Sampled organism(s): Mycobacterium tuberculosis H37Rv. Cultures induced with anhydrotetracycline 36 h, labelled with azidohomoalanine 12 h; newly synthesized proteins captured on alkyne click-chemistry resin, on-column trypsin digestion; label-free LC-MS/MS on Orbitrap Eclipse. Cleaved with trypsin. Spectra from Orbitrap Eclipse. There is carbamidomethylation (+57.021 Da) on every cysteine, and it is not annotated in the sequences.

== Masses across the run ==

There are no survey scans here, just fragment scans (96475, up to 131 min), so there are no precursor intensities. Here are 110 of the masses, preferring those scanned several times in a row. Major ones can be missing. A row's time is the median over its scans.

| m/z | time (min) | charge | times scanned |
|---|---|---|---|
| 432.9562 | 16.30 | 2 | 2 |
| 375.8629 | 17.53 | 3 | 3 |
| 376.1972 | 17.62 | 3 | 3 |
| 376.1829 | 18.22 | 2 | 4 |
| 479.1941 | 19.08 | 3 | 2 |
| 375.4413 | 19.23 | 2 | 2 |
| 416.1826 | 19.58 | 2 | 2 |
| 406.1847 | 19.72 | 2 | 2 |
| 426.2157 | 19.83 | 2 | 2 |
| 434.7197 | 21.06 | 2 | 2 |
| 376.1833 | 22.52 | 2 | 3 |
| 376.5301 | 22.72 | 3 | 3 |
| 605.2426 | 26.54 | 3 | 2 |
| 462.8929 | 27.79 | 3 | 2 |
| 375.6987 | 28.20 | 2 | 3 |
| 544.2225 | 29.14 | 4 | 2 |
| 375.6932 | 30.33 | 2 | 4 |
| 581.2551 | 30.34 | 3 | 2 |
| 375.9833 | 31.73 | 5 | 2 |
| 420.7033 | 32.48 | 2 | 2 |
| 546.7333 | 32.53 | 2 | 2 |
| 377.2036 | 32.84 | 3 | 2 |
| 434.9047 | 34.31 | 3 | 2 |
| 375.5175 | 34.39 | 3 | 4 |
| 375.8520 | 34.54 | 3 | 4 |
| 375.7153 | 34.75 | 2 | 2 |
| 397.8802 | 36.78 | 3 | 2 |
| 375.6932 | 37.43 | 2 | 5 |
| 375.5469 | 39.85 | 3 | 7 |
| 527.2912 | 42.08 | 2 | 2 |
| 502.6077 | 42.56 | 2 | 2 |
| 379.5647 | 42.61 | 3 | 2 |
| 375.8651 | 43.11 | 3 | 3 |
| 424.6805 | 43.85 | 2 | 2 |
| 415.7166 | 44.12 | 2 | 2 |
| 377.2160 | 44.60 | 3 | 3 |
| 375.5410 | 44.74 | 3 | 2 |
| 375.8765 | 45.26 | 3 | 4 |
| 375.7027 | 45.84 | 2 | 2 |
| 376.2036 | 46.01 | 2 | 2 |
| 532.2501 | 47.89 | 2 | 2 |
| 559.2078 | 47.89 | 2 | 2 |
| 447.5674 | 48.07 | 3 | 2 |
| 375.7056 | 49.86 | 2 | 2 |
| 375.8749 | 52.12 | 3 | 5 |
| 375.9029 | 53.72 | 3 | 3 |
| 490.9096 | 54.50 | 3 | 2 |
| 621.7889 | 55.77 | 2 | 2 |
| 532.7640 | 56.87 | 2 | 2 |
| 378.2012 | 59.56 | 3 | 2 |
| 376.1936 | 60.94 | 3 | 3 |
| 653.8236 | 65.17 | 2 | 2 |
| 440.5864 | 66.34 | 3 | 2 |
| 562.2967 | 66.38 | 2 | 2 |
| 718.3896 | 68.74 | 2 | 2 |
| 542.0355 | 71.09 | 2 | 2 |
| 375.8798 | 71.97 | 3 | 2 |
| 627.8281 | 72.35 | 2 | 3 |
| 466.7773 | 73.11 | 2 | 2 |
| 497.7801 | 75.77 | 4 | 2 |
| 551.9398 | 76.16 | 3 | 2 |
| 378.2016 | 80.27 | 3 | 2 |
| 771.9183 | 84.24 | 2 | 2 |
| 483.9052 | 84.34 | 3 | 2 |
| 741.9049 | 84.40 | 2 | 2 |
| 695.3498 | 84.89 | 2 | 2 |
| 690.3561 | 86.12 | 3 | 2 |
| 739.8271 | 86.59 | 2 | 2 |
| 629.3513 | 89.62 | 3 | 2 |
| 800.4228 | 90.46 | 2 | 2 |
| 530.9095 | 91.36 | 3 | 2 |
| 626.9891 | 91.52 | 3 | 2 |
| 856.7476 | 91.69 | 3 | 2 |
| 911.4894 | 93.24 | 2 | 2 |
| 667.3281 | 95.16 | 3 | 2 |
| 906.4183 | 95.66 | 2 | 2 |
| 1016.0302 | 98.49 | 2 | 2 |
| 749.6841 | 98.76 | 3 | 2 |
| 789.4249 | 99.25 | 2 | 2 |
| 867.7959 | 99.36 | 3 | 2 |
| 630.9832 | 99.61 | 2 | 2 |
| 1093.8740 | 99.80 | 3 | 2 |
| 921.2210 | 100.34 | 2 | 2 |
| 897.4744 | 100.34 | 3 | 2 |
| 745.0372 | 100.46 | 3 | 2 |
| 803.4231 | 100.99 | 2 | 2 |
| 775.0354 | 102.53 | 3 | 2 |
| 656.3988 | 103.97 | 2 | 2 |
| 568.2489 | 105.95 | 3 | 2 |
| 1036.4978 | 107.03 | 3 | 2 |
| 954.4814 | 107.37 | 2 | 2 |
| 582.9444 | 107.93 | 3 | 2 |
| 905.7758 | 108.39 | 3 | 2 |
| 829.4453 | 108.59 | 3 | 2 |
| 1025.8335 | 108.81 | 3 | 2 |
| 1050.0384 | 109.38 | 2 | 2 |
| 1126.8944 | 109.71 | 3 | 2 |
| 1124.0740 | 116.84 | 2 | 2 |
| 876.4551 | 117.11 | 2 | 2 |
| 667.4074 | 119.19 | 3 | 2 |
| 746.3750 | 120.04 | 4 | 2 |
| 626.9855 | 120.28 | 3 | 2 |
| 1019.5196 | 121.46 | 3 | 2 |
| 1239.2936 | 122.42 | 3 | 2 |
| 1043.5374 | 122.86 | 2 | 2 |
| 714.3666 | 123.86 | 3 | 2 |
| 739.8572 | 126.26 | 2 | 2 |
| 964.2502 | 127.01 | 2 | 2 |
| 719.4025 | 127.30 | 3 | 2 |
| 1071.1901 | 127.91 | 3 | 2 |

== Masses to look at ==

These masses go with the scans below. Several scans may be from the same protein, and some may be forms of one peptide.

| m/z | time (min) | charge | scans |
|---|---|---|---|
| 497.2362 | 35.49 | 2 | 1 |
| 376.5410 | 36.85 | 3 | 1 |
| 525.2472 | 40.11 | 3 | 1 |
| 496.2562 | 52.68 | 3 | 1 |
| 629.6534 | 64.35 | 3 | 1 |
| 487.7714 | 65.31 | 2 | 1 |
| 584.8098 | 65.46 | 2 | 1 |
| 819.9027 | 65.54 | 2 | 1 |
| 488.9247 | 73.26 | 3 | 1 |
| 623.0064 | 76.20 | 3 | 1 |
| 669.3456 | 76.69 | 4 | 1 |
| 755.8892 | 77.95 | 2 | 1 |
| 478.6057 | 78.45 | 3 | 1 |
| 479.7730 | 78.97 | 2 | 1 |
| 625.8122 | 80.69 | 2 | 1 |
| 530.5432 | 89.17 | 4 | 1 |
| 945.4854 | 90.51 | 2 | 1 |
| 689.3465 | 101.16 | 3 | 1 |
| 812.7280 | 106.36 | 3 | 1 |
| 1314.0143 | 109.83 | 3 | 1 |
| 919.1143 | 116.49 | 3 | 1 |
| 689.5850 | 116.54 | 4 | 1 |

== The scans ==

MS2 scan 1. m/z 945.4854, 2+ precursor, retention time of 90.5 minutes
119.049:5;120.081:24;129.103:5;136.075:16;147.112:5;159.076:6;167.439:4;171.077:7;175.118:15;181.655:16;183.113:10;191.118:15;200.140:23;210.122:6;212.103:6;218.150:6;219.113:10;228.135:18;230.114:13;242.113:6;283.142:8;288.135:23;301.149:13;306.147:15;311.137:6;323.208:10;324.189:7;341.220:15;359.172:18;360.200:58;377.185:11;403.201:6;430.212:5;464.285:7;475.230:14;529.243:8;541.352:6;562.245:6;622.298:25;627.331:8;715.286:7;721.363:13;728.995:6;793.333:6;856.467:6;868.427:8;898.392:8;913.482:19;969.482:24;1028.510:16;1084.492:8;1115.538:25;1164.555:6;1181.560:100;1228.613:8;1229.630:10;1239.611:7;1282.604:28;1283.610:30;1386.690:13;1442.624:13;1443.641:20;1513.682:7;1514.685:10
Assignment: QVLYGTLSN[+0.9840]GGTAYFVAK (firm)
Source protein: Carboxylic acid reductase (car, Q50631)
Identified fragments: y11+ (1115.538) | Imm-F (120.081) | a2+ (200.140) | y9+ (913.482) | b2+ (228.135) | Imm-Y (136.075) | y10+ (1028.510) | b3+ (341.220) | y14+ (1386.690) | internal GTA (230.114) | b3-H2O+ (323.208) | y12+ (1228.613) | y4+ (464.285) | b3-NH3+ (324.189) | internal GTA-H2O (212.103) | b2-H2O+ (210.122) | y8+ (856.467) | y2+ (218.150) | y1-H2O+ (129.103) | y1+ (147.112)

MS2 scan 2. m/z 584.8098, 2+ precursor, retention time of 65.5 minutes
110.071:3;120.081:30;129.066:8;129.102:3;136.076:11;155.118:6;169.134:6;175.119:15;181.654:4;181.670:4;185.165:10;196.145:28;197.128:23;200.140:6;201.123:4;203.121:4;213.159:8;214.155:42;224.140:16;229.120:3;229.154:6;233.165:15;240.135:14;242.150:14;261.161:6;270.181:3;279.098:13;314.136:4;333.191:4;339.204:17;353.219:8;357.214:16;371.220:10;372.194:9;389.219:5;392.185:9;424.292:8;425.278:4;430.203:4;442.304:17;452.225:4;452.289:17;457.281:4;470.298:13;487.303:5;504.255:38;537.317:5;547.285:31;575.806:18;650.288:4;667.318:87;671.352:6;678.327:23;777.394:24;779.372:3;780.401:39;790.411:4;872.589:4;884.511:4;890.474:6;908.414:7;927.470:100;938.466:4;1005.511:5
Assignment: QIFIYGNSAR (firm)
Source protein: Carboxylic acid reductase (car, Q50631)
Identified fragments: y8+ (927.470) | y6+ (667.318) | a2+ (214.155) | y7+ (780.401) | y5+ (504.255) | Imm-F (120.081) | precursor-H2O++ (575.806) | b2-H2O+ (224.140) | y1+ (175.119) | internal IF-CO (233.165) | b2+ (242.150) | Imm-Y (136.076) | b3-NH3+ (372.194) | internal IF (261.161) | b3+ (389.219) | y6-NH3+ (650.288) | y4-NH3+ (430.203) | y3+ (333.191)

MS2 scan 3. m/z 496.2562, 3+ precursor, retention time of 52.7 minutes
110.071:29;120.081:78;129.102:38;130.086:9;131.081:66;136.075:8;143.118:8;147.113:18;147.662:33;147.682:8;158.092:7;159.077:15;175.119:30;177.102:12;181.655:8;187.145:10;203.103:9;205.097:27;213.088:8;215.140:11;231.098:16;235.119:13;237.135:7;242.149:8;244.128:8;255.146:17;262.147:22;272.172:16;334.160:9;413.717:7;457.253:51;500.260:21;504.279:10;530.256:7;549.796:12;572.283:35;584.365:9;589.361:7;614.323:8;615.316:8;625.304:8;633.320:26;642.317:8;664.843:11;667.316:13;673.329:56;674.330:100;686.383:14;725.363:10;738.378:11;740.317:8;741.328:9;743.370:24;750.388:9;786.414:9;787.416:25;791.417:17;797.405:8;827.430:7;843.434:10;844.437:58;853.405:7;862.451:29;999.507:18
Assignment: SATEVHASDLTLDK (good)
Source protein: Carboxylic acid reductase (car, Q50631)
Identified fragments: a2+ (131.081) | y8-H2O+ (844.437) | y1-H2O+ (129.102) | Imm-H (110.071) | y8+ (862.451) | y9++ (500.260) | y9+ (999.507) | y1+ (147.113) | y7+ (791.417) | b2+ (159.077) | y6-H2O+ (686.383) | y10++ (549.796) | y12++ (664.843) | y1-NH3+ (130.086) | y2-H2O+ (244.128) | y11++ (614.323) | b6+ (625.304) | y5+ (589.361)

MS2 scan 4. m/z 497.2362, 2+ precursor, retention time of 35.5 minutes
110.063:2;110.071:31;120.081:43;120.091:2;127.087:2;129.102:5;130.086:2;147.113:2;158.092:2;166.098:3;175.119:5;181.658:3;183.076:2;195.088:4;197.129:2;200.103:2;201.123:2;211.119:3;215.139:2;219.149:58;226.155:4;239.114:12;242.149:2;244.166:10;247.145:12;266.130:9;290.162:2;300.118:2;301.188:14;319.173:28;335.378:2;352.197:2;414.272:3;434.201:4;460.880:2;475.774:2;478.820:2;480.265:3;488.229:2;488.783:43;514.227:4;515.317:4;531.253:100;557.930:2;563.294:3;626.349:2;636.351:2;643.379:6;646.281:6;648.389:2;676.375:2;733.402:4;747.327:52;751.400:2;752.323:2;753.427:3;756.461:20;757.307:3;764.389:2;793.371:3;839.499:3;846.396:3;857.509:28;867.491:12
Assignment: FVTDPDSGR (firm)
Source protein: Carboxylic acid reductase (car, Q50631)
Identified fragments: y5+ (531.253) | a2+ (219.149) | y7+ (747.327) | Imm-F (120.081) | y3+ (319.173) | b2+ (247.145) | y5++ (266.130) | y6+ (646.281) | y1+ (175.119) | y4+ (434.201) | y5-NH3+ (514.227) | y8+ (846.396) | y1-NH3+ (158.092) | internal VT (201.123) | precursor-H2O++ (488.229) | internal PDS (300.118)
Further peaks fit a co-eluting peptide: HTLQTLGPK/2 at m/z 497.79, with y1+ (147.113) | b2+ (239.114) | y2+ (244.166) | y3+ (301.188) | b3+ (352.197) | y4+ (414.272) | y5+ (515.317) | y6+ (643.379) | y7+ (756.461) | y8+ (857.509)

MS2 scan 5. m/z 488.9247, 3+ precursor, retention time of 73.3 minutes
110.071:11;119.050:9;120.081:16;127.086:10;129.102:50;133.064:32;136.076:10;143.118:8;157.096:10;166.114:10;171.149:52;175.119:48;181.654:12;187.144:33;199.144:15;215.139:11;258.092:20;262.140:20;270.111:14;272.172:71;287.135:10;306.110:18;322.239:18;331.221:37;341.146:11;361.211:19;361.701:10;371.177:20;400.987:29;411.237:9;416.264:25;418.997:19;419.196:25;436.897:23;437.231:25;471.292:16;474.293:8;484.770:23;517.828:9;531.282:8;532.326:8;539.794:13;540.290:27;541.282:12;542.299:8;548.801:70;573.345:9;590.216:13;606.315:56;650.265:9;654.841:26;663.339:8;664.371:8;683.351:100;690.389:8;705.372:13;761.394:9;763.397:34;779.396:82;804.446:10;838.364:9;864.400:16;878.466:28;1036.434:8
Assignment: VGPDQFVYLDRR (firm)
Source protein: Carboxylic acid reductase (car, Q50631)
Identified fragments: y11++ (683.351) | y8++ (548.801) | y9++ (606.315) | a2+ (129.102) | y1+ (175.119) | y2+ (331.221) | y8-NH3++ (540.290) | y10++ (654.841) | y10+++ isotope (437.231) | y10+++ (436.897) | y7++ (484.770) | Imm-F (120.081) | internal GPD (270.111) | y5-NH3+ (705.372) | y8-H2O++ (539.794) | internal PDQ (341.146) | y6-NH3+ (804.446) | Imm-Y (136.076) | y2++ (166.114) | b2+ (157.096) | y5++ (361.701) | y6++ (411.237)

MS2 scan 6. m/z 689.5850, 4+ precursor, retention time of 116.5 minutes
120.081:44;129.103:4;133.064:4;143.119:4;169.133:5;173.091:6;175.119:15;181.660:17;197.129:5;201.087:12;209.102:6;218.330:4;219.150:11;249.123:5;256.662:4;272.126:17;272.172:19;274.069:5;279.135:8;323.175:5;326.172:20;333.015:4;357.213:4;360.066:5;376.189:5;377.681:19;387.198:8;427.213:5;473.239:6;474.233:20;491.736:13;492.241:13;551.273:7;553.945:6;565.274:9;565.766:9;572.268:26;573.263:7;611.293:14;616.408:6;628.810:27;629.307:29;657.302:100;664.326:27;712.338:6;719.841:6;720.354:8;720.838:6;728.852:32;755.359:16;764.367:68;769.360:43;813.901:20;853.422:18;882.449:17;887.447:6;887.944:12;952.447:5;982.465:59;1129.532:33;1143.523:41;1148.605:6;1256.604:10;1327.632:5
Assignment: AHYDGLPVEFVAEAICTLGTHSPDR (firm)
Source protein: Carboxylic acid reductase (car, Q50631)
Identified fragments: b6+ (657.302) | y14++ (764.367) | b9+ (982.465) | Imm-F (120.081) | y7+ (769.360) | y10+ (1143.523) | b10+ (1129.532) | y13++ (728.852) | a6+ (629.307) | y11++ (628.810) | y12++ (664.326) | y10++ (572.268) | y4+ (474.233) | internal PVE (326.172) | y15++ (813.901) | b7++ (377.681) | b8+ (853.422) | y8+ (882.449) | internal AEA (272.126) | y14-H2O++ (755.359) | y1+ (175.119) | y5+ (611.293) | y9++ (492.241) | b9++ (491.736) | internal AE (201.087) | y11+ (1256.604) | b10++ (565.274) | y3+ (387.198) | y6+ (712.338) | internal PVEF (473.239) | y13-H2O++ (719.841) | y16++ (887.447) | internal AE-CO (173.091) | b2+ (209.102) | b8++ (427.213) | y12+ (1327.632) | internal PV-CO (169.133) | internal VEF (376.189) | internal PV (197.129)

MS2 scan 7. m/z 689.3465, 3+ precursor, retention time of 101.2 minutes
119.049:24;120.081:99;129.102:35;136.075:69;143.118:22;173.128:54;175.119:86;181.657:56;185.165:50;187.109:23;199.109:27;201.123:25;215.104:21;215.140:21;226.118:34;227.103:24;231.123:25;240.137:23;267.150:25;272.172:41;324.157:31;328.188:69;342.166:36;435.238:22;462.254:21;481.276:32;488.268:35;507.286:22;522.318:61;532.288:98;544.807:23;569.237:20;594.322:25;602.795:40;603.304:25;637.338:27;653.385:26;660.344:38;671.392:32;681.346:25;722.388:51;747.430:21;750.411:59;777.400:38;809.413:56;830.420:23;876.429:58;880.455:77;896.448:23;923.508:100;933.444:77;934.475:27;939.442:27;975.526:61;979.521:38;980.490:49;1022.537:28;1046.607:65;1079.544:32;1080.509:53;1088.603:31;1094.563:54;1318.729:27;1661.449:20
Assignment: LVDVPELGYFGTDQPYPR (firm)
Source protein: Carboxylic acid reductase (car, Q50631)
Identified fragments: Imm-F (120.081) | y4+ (532.288) | y1+ (175.119) | y8+ (933.444) | Imm-Y (136.075) | b3+ (328.188) | y7+ (876.429) | y9+ (1080.509) | a2+ (185.165) | y2+ (272.172) | y5+ (660.344) | y3+ (435.238)

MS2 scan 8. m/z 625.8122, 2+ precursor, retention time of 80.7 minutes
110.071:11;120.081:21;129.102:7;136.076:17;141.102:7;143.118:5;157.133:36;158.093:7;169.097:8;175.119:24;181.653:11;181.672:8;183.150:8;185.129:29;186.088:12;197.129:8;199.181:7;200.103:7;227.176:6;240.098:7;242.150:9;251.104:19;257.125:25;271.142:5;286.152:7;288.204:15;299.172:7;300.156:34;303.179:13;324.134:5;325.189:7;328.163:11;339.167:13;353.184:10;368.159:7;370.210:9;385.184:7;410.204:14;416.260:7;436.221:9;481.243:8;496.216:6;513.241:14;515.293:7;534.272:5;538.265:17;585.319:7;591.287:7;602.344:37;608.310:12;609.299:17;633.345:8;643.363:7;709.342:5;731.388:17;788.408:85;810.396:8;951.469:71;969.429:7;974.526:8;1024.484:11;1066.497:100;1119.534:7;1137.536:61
Assignment: IADYGEWLQR (firm)
Source protein: Carboxylic acid reductase (car, Q50631)
Identified fragments: y8+ (1066.497) | y6+ (788.408) | y7+ (951.469) | y9+ (1137.536) | y4+ (602.344) | a2+ (157.133) | b3+ (300.156) | b2+ (185.129) | y1+ (175.119) | y5+ (731.388) | Imm-Y (136.076) | y2+ (303.179) | internal LQ (242.150) | y2-NH3+ (286.152) | y1-NH3+ (158.093) | y4-NH3+ (585.319) | y9-H2O+ (1119.534) | y3+ (416.260)

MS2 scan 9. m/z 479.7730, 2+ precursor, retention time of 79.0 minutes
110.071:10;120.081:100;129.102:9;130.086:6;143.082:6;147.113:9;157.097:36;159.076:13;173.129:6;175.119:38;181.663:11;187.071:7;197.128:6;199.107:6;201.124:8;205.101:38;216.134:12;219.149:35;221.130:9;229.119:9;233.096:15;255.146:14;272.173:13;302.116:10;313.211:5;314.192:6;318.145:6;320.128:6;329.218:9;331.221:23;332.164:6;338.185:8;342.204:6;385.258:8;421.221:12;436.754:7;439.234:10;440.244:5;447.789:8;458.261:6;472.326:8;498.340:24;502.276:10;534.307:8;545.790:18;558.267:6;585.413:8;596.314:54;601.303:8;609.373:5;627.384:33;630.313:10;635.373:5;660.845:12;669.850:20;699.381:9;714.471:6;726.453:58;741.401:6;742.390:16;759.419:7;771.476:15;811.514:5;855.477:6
Assignment: TMVELLPR (firm)
Source protein: Carboxylic acid reductase (car, Q50631)
Identified fragments: y6+ (726.453) | y1+ (175.119) | a2+ (205.101) | y5+ (627.384) | y4+ (498.340) | b2+ (233.096) | y2-NH3+ (255.146) | y2+ (272.173) | y3+ (385.258) | y5++ (314.192) | b3+ (332.164) | internal VEL (342.204) | y5-H2O+ (609.373)

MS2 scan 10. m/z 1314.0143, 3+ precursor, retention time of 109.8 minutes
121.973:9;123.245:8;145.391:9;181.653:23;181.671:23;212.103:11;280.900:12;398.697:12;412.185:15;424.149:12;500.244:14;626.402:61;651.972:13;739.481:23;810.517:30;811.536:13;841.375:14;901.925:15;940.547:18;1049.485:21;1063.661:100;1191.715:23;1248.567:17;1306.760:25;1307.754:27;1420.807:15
Assignment: RVEDLYASDAQFAAASPNEAITQAIDQPGVALPQLIR as its M+1 isotope (good)
Source protein: Carboxylic acid reductase (car, Q50631)
Identified fragments: y10+ (1063.661) | y5+ (626.402) | y7+ (810.517) | y11+ (1191.715) | y6+ (739.481) | b9+ (1049.485) | b4+ (500.244) | internal PN (212.103)

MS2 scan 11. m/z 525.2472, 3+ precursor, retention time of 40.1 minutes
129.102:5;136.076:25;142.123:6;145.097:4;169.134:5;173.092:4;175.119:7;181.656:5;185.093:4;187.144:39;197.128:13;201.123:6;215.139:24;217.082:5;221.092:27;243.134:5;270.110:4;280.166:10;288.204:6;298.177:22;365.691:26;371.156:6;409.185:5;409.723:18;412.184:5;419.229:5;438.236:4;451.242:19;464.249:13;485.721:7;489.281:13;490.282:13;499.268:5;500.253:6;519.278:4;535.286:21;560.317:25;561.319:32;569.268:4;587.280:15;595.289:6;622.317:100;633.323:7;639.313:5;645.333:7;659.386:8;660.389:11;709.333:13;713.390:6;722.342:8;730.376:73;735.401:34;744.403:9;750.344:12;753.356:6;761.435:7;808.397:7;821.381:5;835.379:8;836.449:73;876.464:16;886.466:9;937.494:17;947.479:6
Assignment: RIDDSYANGYANSK (good)
Source protein: Carboxylic acid reductase (car, Q50631)
Identified fragments: Imm-Y (136.076) | b5+ (587.280) | b6+ (750.344) | y9-NH3++ (485.721) | b4+ (500.253) | y7+ (753.356) | b7+ (821.381) | y1-H2O+ (129.102) | y6+ (639.313) | y4+ (419.229) | b5-H2O+ (569.268)
Further peaks fit a co-eluting peptide: LTTISASTTR/2 at m/z 525.79, with y1+ (175.119) | b2+ (215.139) | y4+ (464.249) | y5+ (535.286) | y6+ (622.317) | y7+ (735.401) | y8+ (836.449) | y9+ (937.494)

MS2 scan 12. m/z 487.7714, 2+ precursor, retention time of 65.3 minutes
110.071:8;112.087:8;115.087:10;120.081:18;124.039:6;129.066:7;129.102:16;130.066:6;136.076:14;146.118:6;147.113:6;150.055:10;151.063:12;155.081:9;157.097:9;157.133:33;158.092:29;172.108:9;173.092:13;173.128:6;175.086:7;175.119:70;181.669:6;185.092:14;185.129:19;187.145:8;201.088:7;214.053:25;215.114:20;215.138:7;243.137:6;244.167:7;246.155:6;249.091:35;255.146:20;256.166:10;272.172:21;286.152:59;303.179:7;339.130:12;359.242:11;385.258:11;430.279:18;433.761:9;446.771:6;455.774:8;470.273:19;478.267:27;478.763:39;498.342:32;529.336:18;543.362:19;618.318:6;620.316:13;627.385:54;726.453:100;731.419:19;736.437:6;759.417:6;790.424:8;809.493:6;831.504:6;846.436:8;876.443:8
Relative to scan 9, this peptide measures about 16.00 Da heavier. Shared peaks include that scan's y1+, y2+, y3+, y4+, y5+ and y6+. Shifted by that mass: scan 9's b2+ to 249.091.
Assignment: TM[+15.9949]VELLPR (firm)
Source protein: Carboxylic acid reductase (car, Q50631)
Identified fragments: y6+ (726.453) | y1+ (175.119) | y5+ (627.385) | precursor-H2O++ (478.763) | b2+ (249.091) | y4+ (498.342) | y1-NH3+ (158.092) | y2+ (272.172) | y2-NH3+ (255.146) | b2-CH4SO+ (185.092) | y3+ (385.258) | precursor-CH4SO++ (455.774) | Imm-R-NH3 (112.087) | y7-CH4SO+ (809.493)

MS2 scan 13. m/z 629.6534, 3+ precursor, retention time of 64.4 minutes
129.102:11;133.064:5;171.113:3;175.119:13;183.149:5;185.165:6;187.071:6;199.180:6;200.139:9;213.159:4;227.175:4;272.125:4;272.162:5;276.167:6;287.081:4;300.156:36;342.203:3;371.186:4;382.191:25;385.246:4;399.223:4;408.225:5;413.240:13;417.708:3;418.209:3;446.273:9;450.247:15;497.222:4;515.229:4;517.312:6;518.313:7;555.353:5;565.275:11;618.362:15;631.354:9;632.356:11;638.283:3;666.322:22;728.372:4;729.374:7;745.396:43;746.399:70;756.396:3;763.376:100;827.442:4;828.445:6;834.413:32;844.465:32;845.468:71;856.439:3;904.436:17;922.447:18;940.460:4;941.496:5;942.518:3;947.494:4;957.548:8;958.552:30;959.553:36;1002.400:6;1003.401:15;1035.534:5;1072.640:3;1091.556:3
Assignment: EPAKPICGSIAPTDQFR (firm)
Source protein: Carboxylic acid reductase (car, Q50631)
Identified fragments: y6+ (763.376) | y7+ (834.413) | y6++ (382.191) | y5+ (666.322) | b9-H2O+ (922.447) | y3+ (450.247) | b6-H2O+ (618.362) | y1+ (175.119) | y4+ (565.275) | b4-H2O+ (408.225) | internal SIA (272.162) | b10-H2O+ (1035.534) | y8+ (947.494) | internal PICGS (515.229) | b9+ (940.460) | y10+ (1091.556) | b8-H2O++ (418.209) | y7++ (417.708)
Further peaks fit a co-eluting peptide: ADILVNNAGITR/2 at m/z 628.85, with b2+ (187.071) | y2+ (276.167) | b3+ (300.156) | b4+ (413.240) | y4+ (446.273) | y5+ (517.312) | y6+ (631.354) | y7+ (745.396) | y8+ (844.465) | y9+ (957.548)

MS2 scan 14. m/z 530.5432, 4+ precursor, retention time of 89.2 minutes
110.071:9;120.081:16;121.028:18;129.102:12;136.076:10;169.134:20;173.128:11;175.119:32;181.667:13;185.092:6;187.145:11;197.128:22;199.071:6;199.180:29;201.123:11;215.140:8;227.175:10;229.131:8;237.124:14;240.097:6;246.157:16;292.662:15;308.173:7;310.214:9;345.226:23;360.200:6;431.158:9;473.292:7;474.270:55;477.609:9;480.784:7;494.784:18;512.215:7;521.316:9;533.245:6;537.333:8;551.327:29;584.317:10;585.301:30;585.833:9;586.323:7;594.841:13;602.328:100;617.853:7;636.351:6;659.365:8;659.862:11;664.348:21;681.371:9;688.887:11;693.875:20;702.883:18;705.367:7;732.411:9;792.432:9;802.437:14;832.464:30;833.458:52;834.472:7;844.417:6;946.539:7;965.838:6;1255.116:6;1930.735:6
Assignment: HGIENLKPVISESLQEVAR (firm)
Source protein: Carboxylic acid reductase (car, Q50631)
Identified fragments: y5+ (602.328) | y4+ (474.270) | y15-NH3++ (833.458) | y1+ (175.119) | y5-NH3+ (585.301) | b10++ (551.327) | y3+ (345.226) | internal PV (197.128) | b6+ (664.348) | internal PV-CO (169.134) | b13-H2O++ (693.875) | b9++ (494.784) | b13++ (702.883) | y2+ (246.157) | y5-H2O++ (292.662) | b11++ (594.841) | internal IS (201.123) | b12++ isotope (659.862) | internal IS-CO (173.128) | y5-H2O+ (584.317) | Imm-H (110.071) | internal PVI (310.214) | b7+ (792.432) | b11-H2O++ (585.833) | b12++ (659.365) | y2-NH3+ (229.131) | b3+ (308.173) | a6+ (636.351) | b5-H2O+ (533.245)

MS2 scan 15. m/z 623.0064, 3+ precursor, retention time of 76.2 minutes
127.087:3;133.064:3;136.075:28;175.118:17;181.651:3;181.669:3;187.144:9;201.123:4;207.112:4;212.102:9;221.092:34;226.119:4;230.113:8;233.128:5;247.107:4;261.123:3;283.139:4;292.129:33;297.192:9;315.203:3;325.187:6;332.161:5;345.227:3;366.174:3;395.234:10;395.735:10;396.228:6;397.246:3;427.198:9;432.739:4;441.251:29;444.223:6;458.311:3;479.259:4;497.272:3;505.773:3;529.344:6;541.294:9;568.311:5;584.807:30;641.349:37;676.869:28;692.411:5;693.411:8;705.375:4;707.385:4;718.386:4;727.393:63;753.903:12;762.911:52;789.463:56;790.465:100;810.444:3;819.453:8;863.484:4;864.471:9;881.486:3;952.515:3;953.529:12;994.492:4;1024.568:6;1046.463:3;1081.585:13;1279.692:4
Assignment: AGTLATALSAEPAIRPGDR (firm)
Source protein: Carboxylic acid reductase (car, Q50631)
Identified fragments: y14++ (727.393) | y15++ (762.911) | y12++ (641.349) | y11++ (584.807) | y8++ (441.251) | y13++ (676.869) | y1+ (175.118) | y10+ (1081.585) | y15-H2O++ (753.903) | y8-NH3+ (864.471) | b3-H2O+ (212.102) | y10++ (541.294) | y4-NH3+ (427.198) | b3+ (230.113) | y16++ (819.453) | b5-H2O+ (396.228) | y4+ (444.223) | b4-H2O+ (325.187) | b7-H2O+ (568.311) | y14-H2O++ (718.386) | y8-H2O+ (863.484) | internal LS (201.123) | y8-NH3++ (432.739) | b6-H2O+ (497.272) | y16-H2O++ (810.444) | y9++ (505.773)

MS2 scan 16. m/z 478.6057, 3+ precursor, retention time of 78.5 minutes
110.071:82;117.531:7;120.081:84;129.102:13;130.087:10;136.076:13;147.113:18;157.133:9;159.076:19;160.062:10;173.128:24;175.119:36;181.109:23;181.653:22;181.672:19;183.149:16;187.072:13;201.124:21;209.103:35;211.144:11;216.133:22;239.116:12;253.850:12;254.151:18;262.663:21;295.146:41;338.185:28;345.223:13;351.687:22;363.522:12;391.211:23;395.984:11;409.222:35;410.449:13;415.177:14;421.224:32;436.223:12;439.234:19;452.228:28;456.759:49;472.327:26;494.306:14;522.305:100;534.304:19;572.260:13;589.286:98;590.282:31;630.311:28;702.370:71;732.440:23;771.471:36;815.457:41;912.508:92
Assignment: HASLLPLLHNYR (firm)
Source protein: Carboxylic acid reductase (car, Q50631)
Identified fragments: b5+ (522.305) | y4+ (589.286) | y7+ (912.508) | Imm-H (110.071) | y5+ (702.370) | y7++ (456.759) | y4++ (295.146) | y6+ (815.457) | y1+ (175.119) | b4+ (409.222) | b2+ (209.103) | y2+ (338.185) | y3+ (452.228) | internal SL-CO (173.128) | b4-H2O+ (391.211) | b7+ (732.440) | a2+ (181.109) | y5++ (351.687) | internal SL (201.124) | internal AS (159.076) | internal LP-CO (183.149) | y4-NH3+ (572.260) | Imm-Y (136.076) | internal LP (211.144)

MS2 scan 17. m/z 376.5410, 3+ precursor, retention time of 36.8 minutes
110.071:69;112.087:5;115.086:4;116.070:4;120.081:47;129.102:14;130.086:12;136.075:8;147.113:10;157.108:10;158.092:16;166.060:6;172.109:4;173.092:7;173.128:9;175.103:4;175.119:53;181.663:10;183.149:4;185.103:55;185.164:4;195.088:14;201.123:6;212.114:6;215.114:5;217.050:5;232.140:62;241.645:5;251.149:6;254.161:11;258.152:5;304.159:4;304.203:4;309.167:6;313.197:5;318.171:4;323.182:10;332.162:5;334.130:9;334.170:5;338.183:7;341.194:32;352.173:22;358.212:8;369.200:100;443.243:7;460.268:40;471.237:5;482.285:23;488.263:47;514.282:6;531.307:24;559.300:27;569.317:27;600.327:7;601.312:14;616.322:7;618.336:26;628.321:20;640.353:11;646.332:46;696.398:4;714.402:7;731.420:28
Assignment: RPSFASIHGR (firm)
Source protein: Carboxylic acid reductase (car, Q50631)
Identified fragments: y3+ (369.200) | Imm-H (110.071) | y2+ (232.140) | y3++ (185.103) | y1+ (175.119) | Imm-F (120.081) | b4+ (488.263) | b6+ (646.332) | a4+ (460.268) | b3+ (341.194) | y5+ (569.317) | b5+ (559.300) | a6+ (618.336) | a5+ (531.307) | y4+ (482.285) | y3-NH3+ (352.173) | b6-H2O+ (628.321) | y1-NH3+ (158.092) | internal HG (195.088) | b2+ (254.161) | y6+ (640.353) | y1-H2O+ (157.108) | b3-H2O+ (323.182) | internal SI-CO (173.128) | internal SIH (338.183) | internal SI (201.123) | internal IH (251.149) | Imm-R-NH3 (112.087) | b4-NH3+ (471.237) | y2-NH3+ (215.114) | y4++ (241.645) | a3+ (313.197) | internal PSF (332.162)

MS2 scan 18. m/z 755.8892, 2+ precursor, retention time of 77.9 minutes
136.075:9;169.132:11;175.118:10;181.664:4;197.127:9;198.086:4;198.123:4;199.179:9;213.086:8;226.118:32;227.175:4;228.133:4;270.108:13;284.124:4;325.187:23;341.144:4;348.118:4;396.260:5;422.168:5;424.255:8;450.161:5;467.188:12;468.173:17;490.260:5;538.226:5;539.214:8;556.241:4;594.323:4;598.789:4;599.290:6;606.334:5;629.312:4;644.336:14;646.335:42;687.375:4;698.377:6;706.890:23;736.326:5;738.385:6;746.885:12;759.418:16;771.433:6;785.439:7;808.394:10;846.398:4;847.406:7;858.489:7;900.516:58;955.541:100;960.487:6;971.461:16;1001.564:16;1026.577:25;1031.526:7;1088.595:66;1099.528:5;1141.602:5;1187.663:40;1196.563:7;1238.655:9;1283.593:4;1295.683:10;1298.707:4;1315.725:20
Assignment: QSGPDAPVLPTLCR (firm)
Source protein: Carboxylic acid reductase (car, Q50631)
Identified fragments: y8+ (955.541) | y5+ (646.335) | y9+ (1026.577) | b5-NH3+ (468.173) | y6+ (759.418) | internal GPD (270.108) | b5-H2O+ (467.188) | precursor-H2O++ (746.885) | y12+ (1295.683) | y1+ (175.118) | y11+ (1238.655) | b6-NH3+ (539.214) | y7+ (858.489) | b6-H2O+ (538.226) | y10+ (1141.602) | y5-NH3+ (629.312) | internal GPDA (341.144) | b2-H2O+ (198.086) | b6+ (556.241) | internal PDA (284.124)
Further peaks fit a co-eluting peptide: VPQVSTPTLVEVSR/2 at m/z 756.43, with b2+ (197.127) | b3+ (325.187) | b4+ (424.255) | y4+ (490.260) | y8+ (900.516) | y9+ (1001.564) | y10+ (1088.595) | y11+ (1187.663) | y12+ (1315.725)

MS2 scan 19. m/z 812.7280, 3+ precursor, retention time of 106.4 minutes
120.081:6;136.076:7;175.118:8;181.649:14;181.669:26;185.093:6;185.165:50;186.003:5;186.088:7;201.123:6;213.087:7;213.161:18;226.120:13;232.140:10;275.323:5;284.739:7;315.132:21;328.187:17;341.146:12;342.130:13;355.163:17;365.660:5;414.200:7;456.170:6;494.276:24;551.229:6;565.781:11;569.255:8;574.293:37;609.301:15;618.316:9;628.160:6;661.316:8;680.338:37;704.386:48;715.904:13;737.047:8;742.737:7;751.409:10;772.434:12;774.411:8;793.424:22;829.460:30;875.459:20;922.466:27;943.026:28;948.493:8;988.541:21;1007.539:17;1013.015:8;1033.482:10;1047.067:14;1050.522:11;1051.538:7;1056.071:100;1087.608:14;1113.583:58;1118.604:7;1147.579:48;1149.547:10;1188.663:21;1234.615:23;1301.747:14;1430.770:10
Assignment: ANEVGVDEFAGLSPQELADYVGR (firm)
Source protein: Mycothiol-dependent maleylpyruvate isomerase metal-binding domain-containing protein (Rv2036, O53480)
Identified fragments: y10+ (1147.579) | y10++ (574.293) | y6+ (680.338) | y8+ (922.466) | y4+ (494.276) | y11+ (1234.615) | y7+ (793.424) | b3+ (315.132) | internal PQE (355.163) | y5+ (609.301) | y9+ (1050.522) | y10-NH3++ (565.781) | y2+ (232.140) | y1+ (175.118) | Imm-Y (136.076) | b2+ (186.088) | b4+ (414.200) | Imm-F (120.081)

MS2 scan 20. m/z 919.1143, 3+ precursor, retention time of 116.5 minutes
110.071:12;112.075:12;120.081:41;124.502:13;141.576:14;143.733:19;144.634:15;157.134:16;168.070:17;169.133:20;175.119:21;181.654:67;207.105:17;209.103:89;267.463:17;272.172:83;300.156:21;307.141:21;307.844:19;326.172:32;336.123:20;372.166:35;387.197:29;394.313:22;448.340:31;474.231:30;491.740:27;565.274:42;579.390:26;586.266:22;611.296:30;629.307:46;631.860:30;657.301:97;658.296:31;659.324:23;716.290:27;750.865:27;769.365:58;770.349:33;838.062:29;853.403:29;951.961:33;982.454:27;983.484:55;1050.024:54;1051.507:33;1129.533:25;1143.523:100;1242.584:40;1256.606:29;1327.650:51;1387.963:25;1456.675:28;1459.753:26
The same neutral mass as scan 6, at another charge and at about the same time. Shared peaks include that scan's y1+, y3+, y4+, y5+, y7+, y10+, y11+ and y12+.
Assignment: AHYDGLPVEFVAEAICTLGTHSPDR (firm)
Source protein: Carboxylic acid reductase (car, Q50631)
Identified fragments: y10+ (1143.523) | b6+ (657.301) | b2+ (209.103) | y7+ (769.365) | y9+ (983.484) | y19++ (1050.024) | y12+ (1327.650) | a6+ (629.307) | b10++ (565.274) | Imm-F (120.081) | b3+ (372.166) | y17++ (951.961) | internal PVE (326.172) | y5+ (611.296) | y4+ (474.231) | y11+ (1256.606) | y3+ (387.197) | y13+ (1456.675) | b9++ (491.740) | b9+ (982.454) | b10+ (1129.533) | y1+ (175.119) | internal VAE (300.156) | Imm-H (110.071)

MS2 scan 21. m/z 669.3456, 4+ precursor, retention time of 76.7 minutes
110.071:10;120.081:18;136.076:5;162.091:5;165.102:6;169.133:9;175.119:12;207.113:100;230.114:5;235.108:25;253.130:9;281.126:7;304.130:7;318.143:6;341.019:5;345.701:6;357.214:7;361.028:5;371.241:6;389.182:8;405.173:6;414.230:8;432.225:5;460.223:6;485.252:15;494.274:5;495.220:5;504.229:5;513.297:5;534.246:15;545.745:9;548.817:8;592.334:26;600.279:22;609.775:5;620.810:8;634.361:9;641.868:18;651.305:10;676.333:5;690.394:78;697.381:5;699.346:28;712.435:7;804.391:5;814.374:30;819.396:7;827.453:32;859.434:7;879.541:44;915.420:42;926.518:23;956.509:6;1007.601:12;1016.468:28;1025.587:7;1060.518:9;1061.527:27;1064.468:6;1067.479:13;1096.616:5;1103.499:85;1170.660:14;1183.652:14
Assignment: VGPVLNHDDSETQVSAVVHPGVYVR (good)
Source protein: Conserved protein (Rv0274, O53680)
Identified fragments: y6+ (690.394) | y7+ (827.453) | y11++ (592.334) | y8+ (926.518) | y12++ (641.868) | y11+ (1183.652) | y1+ (175.119) | Imm-H (110.071) | y10++ (548.817) | y7++ (414.230) | internal VSAV (357.214) | y9+ (1025.587) | y6++ (345.701) | y13-NH3++ (697.381) | Imm-Y (136.076) | y9++ (513.297)
Further peaks fit a co-eluting peptide: SFSTTDVDFYR/2 at m/z 669.30, with b2+ (235.108) | y3+ (485.252) | y4+ (600.279) | y5+ (699.346) | y6+ (814.374) | y7+ (915.420) | y8+ (1016.468) | y9+ (1103.499)

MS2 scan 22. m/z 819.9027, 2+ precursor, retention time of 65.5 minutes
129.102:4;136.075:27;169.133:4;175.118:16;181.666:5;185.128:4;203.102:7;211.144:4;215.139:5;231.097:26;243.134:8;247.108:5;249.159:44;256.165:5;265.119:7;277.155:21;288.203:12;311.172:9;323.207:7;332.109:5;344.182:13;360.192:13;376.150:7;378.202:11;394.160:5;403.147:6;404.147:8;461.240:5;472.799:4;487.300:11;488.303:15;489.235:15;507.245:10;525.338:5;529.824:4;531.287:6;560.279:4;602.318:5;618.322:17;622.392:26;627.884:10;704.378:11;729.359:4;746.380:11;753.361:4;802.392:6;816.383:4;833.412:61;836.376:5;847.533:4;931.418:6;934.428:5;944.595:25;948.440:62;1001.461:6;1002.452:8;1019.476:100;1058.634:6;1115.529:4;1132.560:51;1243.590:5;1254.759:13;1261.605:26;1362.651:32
Assignment: LYTELADSQSNELR (firm)
Source protein: Carboxylic acid reductase (car, Q50631)
Identified fragments: y9+ (1019.476) | y8+ (948.440) | y7+ (833.412) | y10+ (1132.560) | a2+ (249.159) | y12+ (1362.651) | Imm-Y (136.075) | y11+ (1261.605) | internal TE (231.097) | b2+ (277.155) | y5+ (618.322) | y1+ (175.118) | b4-H2O+ (489.235) | internal TEL (344.182) | b3-H2O+ (360.192) | y2+ (288.203) | y6+ (746.380) | b3+ (378.202) | b4+ (507.245) | internal EL (243.134) | y9-NH3+ (1002.452) | internal YT (265.119) | internal YTE-H2O (376.150) | internal TE-CO (203.102) | y8-NH3+ (931.418) | y9-H2O+ (1001.461) | y4+ (531.287) | internal YTE (394.160) | internal YT-H2O (247.108) | b5-H2O+ (602.318) | y11-H2O+ (1243.590) | internal EL-CO (215.139) | y10-NH3+ (1115.529) | y6-NH3+ (729.359) | y7-NH3+ (816.383) | internal LA (185.128)
Further peaks fit a co-eluting peptide: AALEPVNPPKPPPAIK/2 at m/z 819.98, with b3+ (256.165) | y5+ (525.338) | y6+ (622.392) | y9+ (944.595) | y10+ (1058.634) | y12+ (1254.759)

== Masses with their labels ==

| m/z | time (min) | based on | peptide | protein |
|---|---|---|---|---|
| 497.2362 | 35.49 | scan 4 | FVTDPDSGR | car |
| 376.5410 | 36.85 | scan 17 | RPSFASIHGR | car |
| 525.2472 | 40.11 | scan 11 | RIDDSYANGYANSK | car |
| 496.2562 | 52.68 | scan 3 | SATEVHASDLTLDK | car |
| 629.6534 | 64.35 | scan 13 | EPAKPICGSIAPTDQFR | car |
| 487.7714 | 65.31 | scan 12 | TM[+15.9949]VELLPR | car |
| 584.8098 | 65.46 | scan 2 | QIFIYGNSAR | car |
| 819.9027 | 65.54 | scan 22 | LYTELADSQSNELR | car |
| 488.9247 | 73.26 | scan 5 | VGPDQFVYLDRR | car |
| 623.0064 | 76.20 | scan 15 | AGTLATALSAEPAIRPGDR | car |
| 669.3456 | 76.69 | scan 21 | VGPVLNHDDSETQVSAVVHPGVYVR | Conserved protein (O53680) |
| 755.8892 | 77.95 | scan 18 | QSGPDAPVLPTLCR | car |
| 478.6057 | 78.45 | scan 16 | HASLLPLLHNYR | car |
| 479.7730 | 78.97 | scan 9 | TMVELLPR | car |
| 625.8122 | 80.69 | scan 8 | IADYGEWLQR | car |
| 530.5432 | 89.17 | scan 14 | HGIENLKPVISESLQEVAR | car |
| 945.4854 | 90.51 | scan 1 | QVLYGTLSN[+0.9840]GGTAYFVAK | car |
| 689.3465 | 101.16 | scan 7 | LVDVPELGYFGTDQPYPR | car |
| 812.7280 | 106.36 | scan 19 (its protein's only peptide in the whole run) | ANEVGVDEFAGLSPQELADYVGR | Mycothiol-dependent maleylpyruvate isomerase metal-binding domain-containing protein (O53480) (rests on one peptide) |
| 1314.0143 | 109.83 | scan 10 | RVEDLYASDAQFAAASPNEAITQAIDQPGVALPQLIR as its M+1 isotope | car |
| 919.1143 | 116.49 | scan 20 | AHYDGLPVEFVAEAICTLGTHSPDR | car |
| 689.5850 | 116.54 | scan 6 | AHYDGLPVEFVAEAICTLGTHSPDR | car |

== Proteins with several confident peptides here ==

- Scans 1, 2, 3, 4, 5, 6, 7, 8, 9, 10, 11, 12, 13, 14, 15, 16, 17, 18, 20 and 22: 18 peptides of Carboxylic acid reductase (car, Q50631). These scans cover residues 11-47, 66-82, 95-113, 295-312, 433-450, 490-501, 530-539, 556-574, 623-636, 640-653, 725-748, 937-950, 1021-1045, 1082-1091 and 1105-1133 of its 1168 residues.